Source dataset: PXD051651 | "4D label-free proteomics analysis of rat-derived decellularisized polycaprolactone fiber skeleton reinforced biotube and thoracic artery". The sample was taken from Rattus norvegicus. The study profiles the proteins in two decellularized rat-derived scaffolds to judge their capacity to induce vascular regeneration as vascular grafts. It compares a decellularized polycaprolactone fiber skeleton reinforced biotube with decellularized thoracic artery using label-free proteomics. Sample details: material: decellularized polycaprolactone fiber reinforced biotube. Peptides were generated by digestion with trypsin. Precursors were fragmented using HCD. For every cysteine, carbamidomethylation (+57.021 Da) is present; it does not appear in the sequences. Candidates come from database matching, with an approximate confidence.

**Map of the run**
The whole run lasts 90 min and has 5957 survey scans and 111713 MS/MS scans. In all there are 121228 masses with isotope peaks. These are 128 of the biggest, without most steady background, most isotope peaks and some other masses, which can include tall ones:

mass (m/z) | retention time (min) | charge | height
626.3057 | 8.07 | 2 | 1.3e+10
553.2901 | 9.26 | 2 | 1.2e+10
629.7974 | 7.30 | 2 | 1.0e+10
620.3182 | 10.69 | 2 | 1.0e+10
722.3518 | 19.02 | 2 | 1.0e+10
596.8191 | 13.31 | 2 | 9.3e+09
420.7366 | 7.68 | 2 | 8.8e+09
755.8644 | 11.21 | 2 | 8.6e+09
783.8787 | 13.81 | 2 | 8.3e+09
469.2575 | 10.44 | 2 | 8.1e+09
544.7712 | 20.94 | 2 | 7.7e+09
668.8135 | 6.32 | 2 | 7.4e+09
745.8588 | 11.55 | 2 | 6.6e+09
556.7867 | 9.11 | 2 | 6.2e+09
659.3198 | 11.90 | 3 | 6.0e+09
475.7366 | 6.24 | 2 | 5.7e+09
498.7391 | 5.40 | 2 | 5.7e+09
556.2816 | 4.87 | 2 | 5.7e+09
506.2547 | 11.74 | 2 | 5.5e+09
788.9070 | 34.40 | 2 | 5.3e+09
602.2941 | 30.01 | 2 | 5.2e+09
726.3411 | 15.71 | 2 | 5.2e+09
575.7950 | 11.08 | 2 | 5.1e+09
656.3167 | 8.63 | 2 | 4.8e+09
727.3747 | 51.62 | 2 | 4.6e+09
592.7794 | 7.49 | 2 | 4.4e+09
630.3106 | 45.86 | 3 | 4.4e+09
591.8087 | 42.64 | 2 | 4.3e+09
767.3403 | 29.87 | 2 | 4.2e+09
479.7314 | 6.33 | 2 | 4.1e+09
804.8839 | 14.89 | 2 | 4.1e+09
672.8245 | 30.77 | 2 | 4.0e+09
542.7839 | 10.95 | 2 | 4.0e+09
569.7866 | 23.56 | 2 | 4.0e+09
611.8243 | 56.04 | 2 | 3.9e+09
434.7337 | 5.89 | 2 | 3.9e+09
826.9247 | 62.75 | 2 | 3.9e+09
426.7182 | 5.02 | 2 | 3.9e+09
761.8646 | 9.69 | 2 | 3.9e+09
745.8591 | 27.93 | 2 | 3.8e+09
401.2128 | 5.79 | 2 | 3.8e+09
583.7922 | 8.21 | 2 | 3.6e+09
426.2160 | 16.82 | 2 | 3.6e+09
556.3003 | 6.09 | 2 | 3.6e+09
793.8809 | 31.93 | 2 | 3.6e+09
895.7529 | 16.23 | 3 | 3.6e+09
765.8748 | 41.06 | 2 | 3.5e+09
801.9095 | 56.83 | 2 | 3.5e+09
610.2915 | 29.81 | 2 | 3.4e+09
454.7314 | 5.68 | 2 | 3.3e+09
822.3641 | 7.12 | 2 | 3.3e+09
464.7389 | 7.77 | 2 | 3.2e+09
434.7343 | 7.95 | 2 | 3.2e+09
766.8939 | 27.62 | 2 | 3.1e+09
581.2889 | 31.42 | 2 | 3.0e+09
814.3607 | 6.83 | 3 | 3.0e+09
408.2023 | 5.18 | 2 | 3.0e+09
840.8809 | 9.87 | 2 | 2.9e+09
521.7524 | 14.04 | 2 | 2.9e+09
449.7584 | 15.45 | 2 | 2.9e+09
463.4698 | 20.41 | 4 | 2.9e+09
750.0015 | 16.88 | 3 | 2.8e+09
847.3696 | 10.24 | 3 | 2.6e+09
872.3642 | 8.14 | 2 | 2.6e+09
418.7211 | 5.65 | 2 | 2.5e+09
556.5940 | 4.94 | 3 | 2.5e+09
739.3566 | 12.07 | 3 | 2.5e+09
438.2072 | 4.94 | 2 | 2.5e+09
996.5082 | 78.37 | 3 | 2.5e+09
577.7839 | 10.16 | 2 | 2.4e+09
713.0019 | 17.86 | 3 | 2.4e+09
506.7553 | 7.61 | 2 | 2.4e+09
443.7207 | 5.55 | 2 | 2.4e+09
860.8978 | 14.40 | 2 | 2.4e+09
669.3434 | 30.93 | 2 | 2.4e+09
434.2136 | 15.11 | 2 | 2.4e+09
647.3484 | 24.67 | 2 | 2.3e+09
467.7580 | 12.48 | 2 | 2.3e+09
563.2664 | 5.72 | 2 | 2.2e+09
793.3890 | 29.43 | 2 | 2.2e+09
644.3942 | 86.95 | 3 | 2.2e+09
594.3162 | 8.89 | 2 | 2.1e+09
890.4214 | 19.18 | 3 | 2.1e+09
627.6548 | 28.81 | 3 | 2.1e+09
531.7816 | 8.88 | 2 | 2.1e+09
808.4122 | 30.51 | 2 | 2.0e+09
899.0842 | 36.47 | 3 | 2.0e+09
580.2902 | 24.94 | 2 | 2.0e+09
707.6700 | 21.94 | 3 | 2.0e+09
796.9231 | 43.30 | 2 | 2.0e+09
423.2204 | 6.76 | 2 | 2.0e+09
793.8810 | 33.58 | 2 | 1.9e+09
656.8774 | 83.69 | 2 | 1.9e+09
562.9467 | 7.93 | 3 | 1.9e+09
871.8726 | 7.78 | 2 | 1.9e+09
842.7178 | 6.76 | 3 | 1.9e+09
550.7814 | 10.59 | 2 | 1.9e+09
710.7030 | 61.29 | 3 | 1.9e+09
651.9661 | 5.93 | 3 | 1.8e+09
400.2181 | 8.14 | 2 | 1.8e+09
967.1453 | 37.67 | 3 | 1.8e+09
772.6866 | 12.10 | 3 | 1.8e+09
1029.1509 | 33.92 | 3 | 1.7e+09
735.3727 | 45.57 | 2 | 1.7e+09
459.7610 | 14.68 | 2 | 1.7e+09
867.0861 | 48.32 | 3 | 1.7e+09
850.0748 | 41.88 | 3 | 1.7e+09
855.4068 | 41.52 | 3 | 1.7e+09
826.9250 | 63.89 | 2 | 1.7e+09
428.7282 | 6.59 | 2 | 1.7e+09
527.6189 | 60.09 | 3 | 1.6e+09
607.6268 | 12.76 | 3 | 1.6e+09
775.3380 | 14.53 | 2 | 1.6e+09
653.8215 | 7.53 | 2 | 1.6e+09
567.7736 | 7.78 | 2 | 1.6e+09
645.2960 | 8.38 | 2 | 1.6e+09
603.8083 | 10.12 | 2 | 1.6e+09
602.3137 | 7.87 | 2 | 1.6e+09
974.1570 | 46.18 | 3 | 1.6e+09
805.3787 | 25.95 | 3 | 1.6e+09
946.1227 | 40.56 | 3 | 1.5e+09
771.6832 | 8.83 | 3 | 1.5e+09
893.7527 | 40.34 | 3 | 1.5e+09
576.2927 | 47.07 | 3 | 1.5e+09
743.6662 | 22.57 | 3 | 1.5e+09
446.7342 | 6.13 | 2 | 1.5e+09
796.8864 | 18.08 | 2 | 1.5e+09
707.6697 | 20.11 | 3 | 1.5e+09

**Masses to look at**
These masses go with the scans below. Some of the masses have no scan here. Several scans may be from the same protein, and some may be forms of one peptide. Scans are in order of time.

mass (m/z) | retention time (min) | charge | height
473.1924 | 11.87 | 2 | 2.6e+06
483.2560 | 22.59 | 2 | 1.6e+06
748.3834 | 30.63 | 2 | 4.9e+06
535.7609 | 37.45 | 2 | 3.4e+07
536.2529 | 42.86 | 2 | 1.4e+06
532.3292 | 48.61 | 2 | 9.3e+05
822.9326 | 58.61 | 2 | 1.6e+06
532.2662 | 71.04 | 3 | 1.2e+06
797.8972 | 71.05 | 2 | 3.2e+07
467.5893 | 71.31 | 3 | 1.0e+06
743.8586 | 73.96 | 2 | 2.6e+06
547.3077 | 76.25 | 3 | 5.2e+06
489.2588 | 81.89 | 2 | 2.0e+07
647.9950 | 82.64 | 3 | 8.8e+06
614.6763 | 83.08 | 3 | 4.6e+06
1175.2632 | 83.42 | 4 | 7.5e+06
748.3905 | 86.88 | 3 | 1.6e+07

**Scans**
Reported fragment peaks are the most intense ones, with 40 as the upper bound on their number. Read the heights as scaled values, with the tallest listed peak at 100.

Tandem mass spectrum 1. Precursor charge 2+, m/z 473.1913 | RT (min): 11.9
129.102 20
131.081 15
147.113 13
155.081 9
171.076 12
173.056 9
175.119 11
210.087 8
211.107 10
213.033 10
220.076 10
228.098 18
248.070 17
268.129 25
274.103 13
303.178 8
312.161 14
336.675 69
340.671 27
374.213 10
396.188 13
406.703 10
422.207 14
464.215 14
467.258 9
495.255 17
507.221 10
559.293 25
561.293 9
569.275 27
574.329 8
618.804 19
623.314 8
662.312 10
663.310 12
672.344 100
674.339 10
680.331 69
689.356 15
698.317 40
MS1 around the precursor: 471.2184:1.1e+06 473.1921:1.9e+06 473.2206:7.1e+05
Assigned peaks: 147.113 -> y1 +K | 422.207 -> y4 +GSM | 569.275 -> y5 +F | 698.317 -> y6 +E | 248.070 -> b2 +SC | 129.102 -> y1-H2O | 220.076 -> a2
Possible peptides: {"SCEFGSMK": "very high"}
Source protein: Solute carrier family 25 member 3 (Slc25a3, P16036)

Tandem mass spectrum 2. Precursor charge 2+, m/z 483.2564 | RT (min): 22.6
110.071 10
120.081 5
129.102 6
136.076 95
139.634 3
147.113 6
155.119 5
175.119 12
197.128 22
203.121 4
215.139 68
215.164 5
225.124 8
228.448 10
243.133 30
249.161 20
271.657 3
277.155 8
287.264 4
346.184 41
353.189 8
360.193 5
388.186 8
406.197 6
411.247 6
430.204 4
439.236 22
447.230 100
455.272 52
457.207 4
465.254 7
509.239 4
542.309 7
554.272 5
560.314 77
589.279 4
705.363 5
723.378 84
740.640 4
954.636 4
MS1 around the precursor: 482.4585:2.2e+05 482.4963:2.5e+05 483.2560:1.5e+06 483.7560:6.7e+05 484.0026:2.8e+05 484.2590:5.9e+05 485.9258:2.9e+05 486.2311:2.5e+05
Assigned peaks: 175.119 -> y1 +R | 346.184 -> y3 +GN | 447.230 -> y4 +T | 560.314 -> y5 +L | 723.378 -> y6 +Y | 243.133 -> b2 +EL | 406.197 -> b3 +Y | 430.204 -> y4-NH3 | 542.309 -> y5-H2O | 271.657 -> y5-H2O^2+ | 705.363 -> y6-H2O | 353.189 -> y6-H2O^2+ | 225.124 -> b2-H2O | 388.186 -> b3-H2O | 215.139 -> a2 | 249.161 -> LY-CO internal | 277.155 -> LY internal | 136.076 -> imm. Y
Possible peptides: {"ELYLTGNR": "very high"}
Source protein: Podocan (Podn, A0A8I5ZYJ7)

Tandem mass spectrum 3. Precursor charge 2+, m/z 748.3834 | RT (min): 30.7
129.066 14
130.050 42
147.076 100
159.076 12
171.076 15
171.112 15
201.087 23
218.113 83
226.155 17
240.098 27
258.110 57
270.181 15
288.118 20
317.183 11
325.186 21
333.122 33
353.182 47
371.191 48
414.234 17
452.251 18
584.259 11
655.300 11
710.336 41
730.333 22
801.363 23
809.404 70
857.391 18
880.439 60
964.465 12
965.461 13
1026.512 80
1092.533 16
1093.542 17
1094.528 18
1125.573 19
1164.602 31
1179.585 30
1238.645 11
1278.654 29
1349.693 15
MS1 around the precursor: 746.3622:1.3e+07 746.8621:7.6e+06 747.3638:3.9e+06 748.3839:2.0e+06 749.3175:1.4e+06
Assigned peaks: 147.076 -> y1 +Q | 218.113 -> y2 +A | 317.183 -> y3 +V | 801.363 -> y7 | 1026.512 -> y9 +PK | 1125.573 -> y10 +V | 1238.645 -> y11 +I | 258.110 -> b2 +EQ | 371.191 -> b3 +I | 1179.585 -> b10 | 1278.654 -> b11 +V | 1349.693 -> b12 +A | 129.066 -> y1-H2O | 130.050 -> y1-NH3 | 201.087 -> y2-NH3 | 240.098 -> b2-H2O | 353.182 -> b3-H2O | 452.251 -> b4-H2O | 171.112 -> VA internal | 226.155 -> PK internal | 584.259 -> PEEEV internal | 710.336 -> PKPEEE internal
Possible peptides: {"EQIVPKPEEEVAQ": "very high"}
Source protein: Large ribosomal subunit protein uL22 (Rpl17, P24049)

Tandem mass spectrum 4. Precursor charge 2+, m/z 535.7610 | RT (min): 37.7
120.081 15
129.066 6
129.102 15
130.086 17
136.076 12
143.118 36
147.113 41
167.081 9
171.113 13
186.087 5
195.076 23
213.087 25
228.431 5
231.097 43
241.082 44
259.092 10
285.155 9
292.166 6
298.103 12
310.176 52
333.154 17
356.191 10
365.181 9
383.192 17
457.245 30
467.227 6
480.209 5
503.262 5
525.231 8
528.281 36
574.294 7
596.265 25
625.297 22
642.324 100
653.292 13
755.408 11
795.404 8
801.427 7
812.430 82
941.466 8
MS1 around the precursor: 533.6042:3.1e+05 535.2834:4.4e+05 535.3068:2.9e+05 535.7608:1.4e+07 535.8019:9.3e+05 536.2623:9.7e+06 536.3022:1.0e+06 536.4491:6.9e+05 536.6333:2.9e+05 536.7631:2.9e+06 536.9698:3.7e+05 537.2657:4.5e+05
Assigned peaks: 147.113 -> y1 +K | 310.176 -> y2 +Y | 457.245 -> y3 +F | 528.281 -> y4 +A | 642.324 -> y5 +N | 755.408 -> y6 +L | 812.430 -> y7 +G | 941.466 -> y8 +E | 259.092 -> b2 +EE | 129.102 -> y1-H2O | 130.086 -> y1-NH3 | 292.166 -> y2-H2O | 625.297 -> y5-NH3 | 795.404 -> y7-NH3 | 241.082 -> b2-H2O | 298.103 -> b3-H2O | 525.231 -> b5-H2O | 596.265 -> b6-H2O | 231.097 -> a2 | 143.118 -> GL-CO internal | 171.113 -> GL internal | 186.087 -> NA internal | 285.155 -> GLN internal | 333.154 -> NAF internal | 356.191 -> GLNA internal | 120.081 -> imm. F | 136.076 -> imm. Y
Possible peptides: {"EEGLNAFYK": "very high"}
Source protein: Solute carrier family 25 member 3 (Slc25a3, P16036)

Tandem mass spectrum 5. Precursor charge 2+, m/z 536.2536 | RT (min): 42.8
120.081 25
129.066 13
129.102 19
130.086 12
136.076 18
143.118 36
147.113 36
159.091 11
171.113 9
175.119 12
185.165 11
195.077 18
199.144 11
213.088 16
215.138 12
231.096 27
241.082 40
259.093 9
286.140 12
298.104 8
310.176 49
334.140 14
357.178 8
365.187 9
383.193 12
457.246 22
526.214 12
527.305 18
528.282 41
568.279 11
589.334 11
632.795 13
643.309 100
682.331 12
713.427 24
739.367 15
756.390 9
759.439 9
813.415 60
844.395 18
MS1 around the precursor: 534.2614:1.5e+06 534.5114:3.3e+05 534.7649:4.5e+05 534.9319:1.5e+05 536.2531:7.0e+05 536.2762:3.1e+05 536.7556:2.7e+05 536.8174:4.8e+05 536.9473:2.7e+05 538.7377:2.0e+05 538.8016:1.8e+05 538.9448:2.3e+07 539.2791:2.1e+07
Against scan 4, the neutral mass is about 0.99 Da heavier. Recurring here: that scan's b2, y1, y2, y3 and y4. Moved by the same mass: scan 4's y5 to 643.309, y6 to 756.390, y7 to 813.415.
Assigned peaks: 147.113 -> y1 +K | 310.176 -> y2 +Y | 457.246 -> y3 +F | 528.282 -> y4 +A | 643.309 -> y5 +N[+0.9840] | 756.390 -> y6 +L | 813.415 -> y7 +G | 259.093 -> b2 +EE | 129.102 -> y1-H2O | 130.086 -> y1-NH3 | 739.367 -> y6-NH3 | 241.082 -> b2-H2O | 298.104 -> b3-H2O | 526.214 -> b5-H2O | 231.096 -> a2 | 143.118 -> GL-CO internal | 171.113 -> GL internal | 286.140 -> GLN[+0.9840] internal | 334.140 -> N[+0.9840]AF internal | 357.178 -> GLN[+0.9840]A internal | 120.081 -> imm. F | 136.076 -> imm. Y
Possible peptides: {"EEGLN[+0.9840]AFYK": "very high"}
Source protein: Solute carrier family 25 member 3 (Slc25a3, P16036)

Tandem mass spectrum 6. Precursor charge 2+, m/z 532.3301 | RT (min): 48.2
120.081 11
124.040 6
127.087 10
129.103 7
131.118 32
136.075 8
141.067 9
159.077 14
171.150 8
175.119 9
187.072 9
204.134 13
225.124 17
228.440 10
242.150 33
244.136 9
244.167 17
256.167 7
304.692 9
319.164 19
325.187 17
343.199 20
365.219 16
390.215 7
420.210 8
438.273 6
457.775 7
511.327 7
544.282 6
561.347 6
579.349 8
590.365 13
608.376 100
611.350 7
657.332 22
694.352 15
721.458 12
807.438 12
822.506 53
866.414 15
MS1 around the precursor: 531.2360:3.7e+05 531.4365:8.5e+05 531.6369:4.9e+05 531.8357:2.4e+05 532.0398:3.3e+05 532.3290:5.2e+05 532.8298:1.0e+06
Assigned peaks: 244.167 -> y2 +PK | 511.327 -> y5 +PGL | 256.167 -> y5^2+ | 608.376 -> y6 +P | 304.692 -> y6^2+ | 721.458 -> y7 +L | 822.506 -> y8 +T | 242.150 -> b2 +LQ | 343.199 -> b3 +T | 129.103 -> y1-H2O | 225.124 -> b2-NH3 | 325.187 -> b3-H2O | 438.273 -> b4-H2O | 365.219 -> LPPG internal
Possible peptides: {"LQTLPPGLPK": "very high"}
Source protein: Podocan (Podn, A0A8I5ZYJ7)

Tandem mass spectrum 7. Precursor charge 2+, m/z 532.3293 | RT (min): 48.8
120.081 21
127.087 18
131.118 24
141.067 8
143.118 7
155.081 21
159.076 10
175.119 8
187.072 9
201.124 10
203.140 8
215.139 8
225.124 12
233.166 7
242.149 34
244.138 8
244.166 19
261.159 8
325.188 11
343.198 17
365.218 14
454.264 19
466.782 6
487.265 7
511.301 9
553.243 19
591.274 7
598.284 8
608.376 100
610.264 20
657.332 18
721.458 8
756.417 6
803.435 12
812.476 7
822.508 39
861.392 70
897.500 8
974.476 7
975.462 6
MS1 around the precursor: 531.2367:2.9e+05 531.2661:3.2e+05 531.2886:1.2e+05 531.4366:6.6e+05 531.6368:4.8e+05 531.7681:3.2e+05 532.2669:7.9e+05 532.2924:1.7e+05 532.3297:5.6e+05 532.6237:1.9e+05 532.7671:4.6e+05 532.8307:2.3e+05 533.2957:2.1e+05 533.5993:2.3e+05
Same precursor as scan 6. Recurring here: that scan's b2, b3, y2, y6, y7 and y8.
Assigned peaks: 244.166 -> y2 +PK | 608.376 -> y6 | 721.458 -> y7 +L | 822.508 -> y8 +T | 242.149 -> b2 +LQ | 343.198 -> b3 +T | 466.782 -> y9-H2O^2+ | 225.124 -> b2-NH3 | 325.188 -> b3-H2O | 365.218 -> LPPG internal
Possible peptides: {"LQTLPPGLPK": "high"}
Source protein: Podocan (Podn, A0A8I5ZYJ7)

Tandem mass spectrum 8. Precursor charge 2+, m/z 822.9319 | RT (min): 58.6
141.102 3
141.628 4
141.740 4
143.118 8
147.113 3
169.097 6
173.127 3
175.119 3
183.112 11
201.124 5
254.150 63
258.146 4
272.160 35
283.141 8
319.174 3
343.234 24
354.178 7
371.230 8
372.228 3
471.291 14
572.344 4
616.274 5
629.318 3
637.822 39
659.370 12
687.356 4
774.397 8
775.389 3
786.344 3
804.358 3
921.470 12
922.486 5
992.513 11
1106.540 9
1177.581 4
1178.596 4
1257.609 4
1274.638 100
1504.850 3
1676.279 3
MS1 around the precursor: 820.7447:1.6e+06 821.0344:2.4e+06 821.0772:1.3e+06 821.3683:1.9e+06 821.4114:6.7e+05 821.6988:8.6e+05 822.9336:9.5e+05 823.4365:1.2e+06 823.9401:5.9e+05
Assigned peaks: 147.113 -> y1 +K | 471.291 -> y4 +PNL | 572.344 -> y5 +T | 659.370 -> y6 +S | 774.397 -> y7 +D | 921.470 -> y8 +F | 992.513 -> y9 +A | 1106.540 -> y10 +N | 1177.581 -> y11 +A | 1274.638 -> y12 +P | 637.822 -> y12^2+ | 687.356 -> y13^2+ +V | 201.124 -> b2 +IS | 272.160 -> b3 +A | 371.230 -> b4 +V | 1257.609 -> y12-NH3 | 629.318 -> y12-NH3^2+ | 183.112 -> b2-H2O | 254.150 -> b3-H2O | 173.127 -> a2 | 343.234 -> a4 | 141.102 -> PA-CO internal | 169.097 -> PA internal | 258.146 -> SAV internal | 283.141 -> PAN internal | 354.178 -> PANA internal | 616.274 -> PANAFD internal
Possible peptides: {"ISAVPANAFDSTPNLK": "very high"}
Source protein: Podocan (Podn, A0A8I5ZYJ7)

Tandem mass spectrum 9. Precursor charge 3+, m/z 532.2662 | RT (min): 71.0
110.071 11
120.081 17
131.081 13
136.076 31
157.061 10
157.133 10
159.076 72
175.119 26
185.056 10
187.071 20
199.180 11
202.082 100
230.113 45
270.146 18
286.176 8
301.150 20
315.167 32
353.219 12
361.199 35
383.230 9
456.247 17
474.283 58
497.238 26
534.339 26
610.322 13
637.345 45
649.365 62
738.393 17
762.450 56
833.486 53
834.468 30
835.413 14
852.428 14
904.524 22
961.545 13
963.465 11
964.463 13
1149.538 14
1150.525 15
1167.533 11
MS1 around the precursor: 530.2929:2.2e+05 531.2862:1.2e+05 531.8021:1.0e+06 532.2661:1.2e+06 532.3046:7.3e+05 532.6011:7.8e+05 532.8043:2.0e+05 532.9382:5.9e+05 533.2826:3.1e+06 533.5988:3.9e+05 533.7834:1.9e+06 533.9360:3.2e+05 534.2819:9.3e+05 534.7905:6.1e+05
Assigned peaks: 175.119 -> y1 +R | 361.199 -> y2 +W | 474.283 -> y3 +L | 637.345 -> y4 +Y | 738.393 -> y5 +T | 852.428 -> y6 +N | 1167.533 -> y9 +GEE | 202.082 -> b2 +SN | 315.167 -> b3 +I | 835.413 -> y6-NH3 | 963.465 -> y7-H2O | 1149.538 -> y9-H2O | 1150.525 -> y9-NH3 | 185.056 -> b2-NH3 | 159.076 -> GE-CO internal | 187.071 -> GE internal | 136.076 -> imm. Y | 964.463 -> y7-H2O M+1
Possible peptides: {"SNILGEENTYLWR": "very high"}
Source protein: Solute carrier family 25 member 3 (Slc25a3, P16036)

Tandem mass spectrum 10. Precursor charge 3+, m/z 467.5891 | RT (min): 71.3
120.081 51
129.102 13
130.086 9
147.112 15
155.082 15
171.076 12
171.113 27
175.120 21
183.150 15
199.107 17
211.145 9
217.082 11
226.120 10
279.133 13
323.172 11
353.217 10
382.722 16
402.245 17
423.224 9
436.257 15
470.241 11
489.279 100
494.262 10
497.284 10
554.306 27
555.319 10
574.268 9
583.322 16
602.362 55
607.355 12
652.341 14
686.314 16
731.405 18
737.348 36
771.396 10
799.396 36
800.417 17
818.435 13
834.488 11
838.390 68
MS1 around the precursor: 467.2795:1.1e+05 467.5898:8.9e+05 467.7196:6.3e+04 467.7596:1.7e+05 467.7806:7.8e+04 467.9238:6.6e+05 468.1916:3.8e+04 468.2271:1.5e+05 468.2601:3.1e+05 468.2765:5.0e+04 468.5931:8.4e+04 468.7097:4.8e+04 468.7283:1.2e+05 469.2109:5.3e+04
Assigned peaks: 175.120 -> y1 +R | 402.245 -> y3 +NL | 489.279 -> y4 +S | 602.362 -> y5 +L | 731.405 -> y6 +E | 818.435 -> y7 +S | 211.145 -> b2 +IP | 436.257 -> b5 +PGA | 583.322 -> b6 +F | 799.396 -> b8 +SE | 800.417 -> y7-H2O | 652.341 -> b7-H2O | 183.150 -> a2 | 155.082 -> PG internal | 217.082 -> SE internal | 226.120 -> PGA internal | 323.172 -> PPGA internal | 470.241 -> PPGAF internal | 120.081 -> imm. F
Possible peptides: {"IPPGAFSELSNLR": "very high"}
Source protein: Podocan (Podn, A0A8I5ZYJ7)

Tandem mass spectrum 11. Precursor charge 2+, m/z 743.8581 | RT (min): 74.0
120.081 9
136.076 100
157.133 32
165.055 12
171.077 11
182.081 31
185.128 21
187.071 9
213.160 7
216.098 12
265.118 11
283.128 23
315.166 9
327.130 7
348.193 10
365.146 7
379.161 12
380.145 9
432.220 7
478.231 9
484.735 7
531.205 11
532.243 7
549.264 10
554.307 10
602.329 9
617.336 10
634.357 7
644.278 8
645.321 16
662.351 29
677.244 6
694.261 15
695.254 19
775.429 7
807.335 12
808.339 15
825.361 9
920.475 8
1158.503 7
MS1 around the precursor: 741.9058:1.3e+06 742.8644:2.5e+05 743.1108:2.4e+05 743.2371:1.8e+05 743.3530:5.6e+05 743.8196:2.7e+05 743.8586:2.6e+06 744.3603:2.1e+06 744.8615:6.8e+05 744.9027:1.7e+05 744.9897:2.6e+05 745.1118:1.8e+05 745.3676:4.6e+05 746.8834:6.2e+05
Assigned peaks: 182.081 -> y1 +Y | 283.128 -> y2 +T | 825.361 -> y7 | 185.128 -> b2 +AL | 348.193 -> b3 +Y | 549.264 -> b5 +SN | 662.351 -> b6 +I | 775.429 -> b7 +L | 265.118 -> y2-H2O | 379.161 -> y3-H2O | 380.145 -> y3-NH3 | 694.261 -> y6-H2O | 695.254 -> y6-NH3 | 808.339 -> y7-NH3 | 532.243 -> b5-NH3 | 645.321 -> b6-NH3 | 157.133 -> a2 | 634.357 -> a6 | 187.071 -> GE internal | 216.098 -> NT internal | 315.166 -> SNI internal | 365.146 -> YSN internal | 478.231 -> LYSN internal | 136.076 -> imm. Y
Possible peptides: {"ALYSNILGEENTY": "very high"}
Source protein: Solute carrier family 25 member 3 (Slc25a3, P16036)

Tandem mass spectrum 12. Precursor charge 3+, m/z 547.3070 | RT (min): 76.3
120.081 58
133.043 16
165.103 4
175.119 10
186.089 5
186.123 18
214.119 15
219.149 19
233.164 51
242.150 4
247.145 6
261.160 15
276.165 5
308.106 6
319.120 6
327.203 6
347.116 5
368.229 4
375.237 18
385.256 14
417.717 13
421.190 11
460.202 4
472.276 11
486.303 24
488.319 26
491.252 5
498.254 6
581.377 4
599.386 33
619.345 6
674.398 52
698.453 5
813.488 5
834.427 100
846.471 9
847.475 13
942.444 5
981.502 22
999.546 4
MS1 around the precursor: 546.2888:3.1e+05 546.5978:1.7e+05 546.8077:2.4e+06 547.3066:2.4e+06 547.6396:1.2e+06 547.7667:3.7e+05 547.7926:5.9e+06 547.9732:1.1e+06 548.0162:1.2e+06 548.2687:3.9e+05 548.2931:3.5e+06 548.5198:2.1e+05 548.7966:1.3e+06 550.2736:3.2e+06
Assigned peaks: 175.119 -> y1 +R | 385.256 -> y3 +PI | 486.303 -> y4 +T | 599.386 -> y5 +L | 698.453 -> y6 +V | 813.488 -> y7 +D | 999.546 -> y9 +DA | 214.119 -> b2 +NV | 327.203 -> b3 +I | 942.444 -> b9 | 368.229 -> y3-NH3 | 581.377 -> y5-H2O | 186.123 -> a2
Possible peptides: {"NVIQSVDADVLTPIR": "very high"}
Source protein: Podocan (Podn, A0A8I5ZYJ7)

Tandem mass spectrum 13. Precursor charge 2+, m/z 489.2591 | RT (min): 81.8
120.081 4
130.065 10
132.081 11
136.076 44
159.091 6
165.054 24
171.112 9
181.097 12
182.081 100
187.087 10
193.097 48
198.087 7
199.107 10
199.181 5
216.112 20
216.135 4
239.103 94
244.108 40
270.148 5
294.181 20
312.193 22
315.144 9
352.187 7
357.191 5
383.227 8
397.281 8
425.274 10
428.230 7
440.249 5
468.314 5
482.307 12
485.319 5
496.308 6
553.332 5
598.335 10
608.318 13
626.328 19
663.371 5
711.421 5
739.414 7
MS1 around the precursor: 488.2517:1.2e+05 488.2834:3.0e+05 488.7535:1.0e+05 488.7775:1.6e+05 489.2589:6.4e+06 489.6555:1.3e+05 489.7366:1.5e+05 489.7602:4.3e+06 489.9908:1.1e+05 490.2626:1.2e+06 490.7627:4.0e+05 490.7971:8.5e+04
Assigned peaks: 182.081 -> y1 +Y | 239.103 -> y2 +G | 352.187 -> y3 +I | 663.371 -> y6 +PTL | 244.108 -> b2 +GW | 315.144 -> b3 +A | 626.328 -> b6 +PTL | 739.414 -> b7 +I | 608.318 -> b6-H2O | 216.112 -> a2 | 598.335 -> a6 | 711.421 -> a7 | 171.112 -> IG internal | 181.097 -> PT-H2O internal | 199.107 -> PT internal | 294.181 -> PTL-H2O internal | 312.193 -> PTL internal | 383.227 -> APTL internal | 425.274 -> PTLI internal | 136.076 -> imm. Y | 159.091 -> imm. W
Possible peptides: {"GWAPTLIGY": "very high"}
Source protein: Solute carrier family 25 member 3 (Slc25a3, P16036)

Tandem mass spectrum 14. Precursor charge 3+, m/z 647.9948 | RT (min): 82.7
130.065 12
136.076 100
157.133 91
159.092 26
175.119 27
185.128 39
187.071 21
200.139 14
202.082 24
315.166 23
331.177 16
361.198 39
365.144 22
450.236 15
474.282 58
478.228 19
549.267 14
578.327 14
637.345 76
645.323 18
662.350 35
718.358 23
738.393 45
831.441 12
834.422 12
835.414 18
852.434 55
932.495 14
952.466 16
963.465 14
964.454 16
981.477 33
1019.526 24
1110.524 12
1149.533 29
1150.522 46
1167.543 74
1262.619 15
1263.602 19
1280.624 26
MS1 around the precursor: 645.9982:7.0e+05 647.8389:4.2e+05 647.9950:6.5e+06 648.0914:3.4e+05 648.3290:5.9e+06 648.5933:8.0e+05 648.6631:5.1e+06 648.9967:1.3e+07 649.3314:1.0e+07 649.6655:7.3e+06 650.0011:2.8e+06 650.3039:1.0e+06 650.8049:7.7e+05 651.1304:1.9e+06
Relative to scan 9, this peptide measures about 347.19 Da heavier. Recurring here: scan 9's y1, y2, y3, y4, y5, y6 and y9. Moved by the same mass: scan 9's b2 to 549.267 (b5 here), b3 to 662.350 (b6 here).
Assigned peaks: 175.119 -> y1 +R | 361.198 -> y2 +W | 474.282 -> y3 +L | 637.345 -> y4 +Y | 738.393 -> y5 +T | 852.434 -> y6 +N | 981.477 -> y7 +E | 1110.524 -> y8 +E | 1167.543 -> y9 +G | 1280.624 -> y10 +L | 185.128 -> b2 +AL | 549.267 -> b5 +YSN | 662.350 -> b6 +I | 834.422 -> y6-H2O | 835.414 -> y6-NH3 | 963.465 -> y7-H2O | 964.454 -> y7-NH3 | 1149.533 -> y9-H2O | 1150.522 -> y9-NH3 | 1262.619 -> y10-H2O | 1263.602 -> y10-NH3 | 645.323 -> b6-NH3 | 157.133 -> a2 | 187.071 -> GE internal | 202.082 -> SN internal | 315.166 -> SNI internal | 365.144 -> YSN internal | 478.228 -> LYSN internal | 136.076 -> imm. Y | 159.092 -> imm. W
Possible peptides: {"ALYSNILGEENTYLWR": "very high"}
Source protein: Solute carrier family 25 member 3 (Slc25a3, P16036)

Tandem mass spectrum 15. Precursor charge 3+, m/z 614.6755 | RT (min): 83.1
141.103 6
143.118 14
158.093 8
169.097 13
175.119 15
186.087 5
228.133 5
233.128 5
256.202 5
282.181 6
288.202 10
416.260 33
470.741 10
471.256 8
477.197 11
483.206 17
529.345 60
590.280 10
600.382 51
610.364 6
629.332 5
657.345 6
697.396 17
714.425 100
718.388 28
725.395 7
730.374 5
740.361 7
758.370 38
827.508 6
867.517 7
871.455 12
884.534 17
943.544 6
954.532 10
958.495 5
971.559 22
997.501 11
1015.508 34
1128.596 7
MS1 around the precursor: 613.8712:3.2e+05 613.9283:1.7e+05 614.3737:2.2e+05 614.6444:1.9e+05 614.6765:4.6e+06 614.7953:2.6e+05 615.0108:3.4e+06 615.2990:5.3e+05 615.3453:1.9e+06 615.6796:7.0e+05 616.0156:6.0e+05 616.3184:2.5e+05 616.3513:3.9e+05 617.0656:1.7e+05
Assigned peaks: 175.119 -> y1 +R | 288.202 -> y2 +L | 416.260 -> y3 +Q | 529.345 -> y4 +L | 600.382 -> y5 +A | 714.425 -> y6 +N | 827.508 -> y7 +L | 884.534 -> y8 +G | 971.559 -> y9 +S | 169.097 -> b2 +AP | 282.181 -> b3 +L | 629.332 -> b6 +PYS | 758.370 -> b7 +E | 871.455 -> b8 +I | 958.495 -> b9 +S | 1015.508 -> b10 +G | 1128.596 -> b11 +L | 158.093 -> y1-NH3 | 697.396 -> y6-NH3 | 954.532 -> y9-NH3 | 740.361 -> b7-H2O | 997.501 -> b10-H2O | 141.103 -> a2 | 730.374 -> a7 | 186.087 -> NA internal | 228.133 -> LN internal | 471.256 -> PLPY internal | 477.197 -> PYSE internal | 590.280 -> PYSEI internal
Possible peptides: {"APLPYSEISGLNALQLR": "very high"}
Source protein: GPI-anchor transamidase component PIGS (Pigs, Q5XI31)

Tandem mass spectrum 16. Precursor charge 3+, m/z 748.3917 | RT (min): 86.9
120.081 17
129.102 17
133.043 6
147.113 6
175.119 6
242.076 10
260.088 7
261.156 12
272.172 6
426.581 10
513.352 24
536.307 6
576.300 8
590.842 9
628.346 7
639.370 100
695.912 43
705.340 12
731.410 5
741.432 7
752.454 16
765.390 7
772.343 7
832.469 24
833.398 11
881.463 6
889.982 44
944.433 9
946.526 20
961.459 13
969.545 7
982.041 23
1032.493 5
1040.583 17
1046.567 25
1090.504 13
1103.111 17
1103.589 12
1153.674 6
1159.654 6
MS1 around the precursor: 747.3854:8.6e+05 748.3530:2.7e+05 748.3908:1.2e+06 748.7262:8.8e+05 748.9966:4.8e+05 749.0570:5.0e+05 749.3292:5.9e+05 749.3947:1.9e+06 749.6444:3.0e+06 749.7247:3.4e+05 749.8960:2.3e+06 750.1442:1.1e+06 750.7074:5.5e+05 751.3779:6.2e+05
Assigned peaks: 147.113 -> y1 +K | 261.156 -> y2 +N | 576.300 -> y5 +DSI | 705.340 -> y6 +E | 833.398 -> y7 +Q | 961.459 -> y8 +Q | 1090.504 -> y9 +E | 628.346 -> b6 | 741.432 -> b7 +I | 969.545 -> b9 +LD | 1040.583 -> b10 +A | 1153.674 -> b11 +L | 129.102 -> y1-H2O | 944.433 -> y8-NH3
Possible peptides: {"KTPMGIILDALEQQEDSINK": "very high"}
Source protein: PRA1 family protein 3 (Arl6ip5, Q9ES40)

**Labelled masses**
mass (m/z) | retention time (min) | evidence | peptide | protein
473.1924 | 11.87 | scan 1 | SCEFGSMK | Slc25a3
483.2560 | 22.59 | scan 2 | ELYLTGNR | Podn
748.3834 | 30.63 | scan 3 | EQIVPKPEEEVAQ | Rpl17
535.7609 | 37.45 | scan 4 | EEGLNAFYK | Slc25a3
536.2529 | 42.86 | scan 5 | EEGLN[+0.9840]AFYK | Slc25a3
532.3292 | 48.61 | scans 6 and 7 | LQTLPPGLPK | Podn
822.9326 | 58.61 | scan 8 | ISAVPANAFDSTPNLK | Podn
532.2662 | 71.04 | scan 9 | SNILGEENTYLWR | Slc25a3
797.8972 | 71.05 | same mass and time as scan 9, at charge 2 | SNILGEENTYLWR | Slc25a3
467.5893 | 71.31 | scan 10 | IPPGAFSELSNLR | Podn
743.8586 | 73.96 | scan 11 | ALYSNILGEENTY | Slc25a3
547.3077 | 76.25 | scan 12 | NVIQSVDADVLTPIR | Podn
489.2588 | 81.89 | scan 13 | GWAPTLIGY | Slc25a3
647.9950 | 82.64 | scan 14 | ALYSNILGEENTYLWR | Slc25a3
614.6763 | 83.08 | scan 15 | APLPYSEISGLNALQLR | Pigs
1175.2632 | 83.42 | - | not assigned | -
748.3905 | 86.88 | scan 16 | KTPMGIILDALEQQEDSINK | Arl6ip5

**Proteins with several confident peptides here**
- Scans 1, 4, 5, 9, 11, 13 and 14: 6 peptides of Solute carrier family 25 member 3 (Slc25a3, P16036). These scans cover residues 50-57, 116-124, 140-155 and 204-212 of its 356 residues.
- Scans 2, 6, 7, 8, 10 and 12: 5 peptides of Podocan (Podn, A0A8I5ZYJ7). These scans cover residues 254-266, 320-334, 443-452, 480-487 and 535-550 of its 613 residues.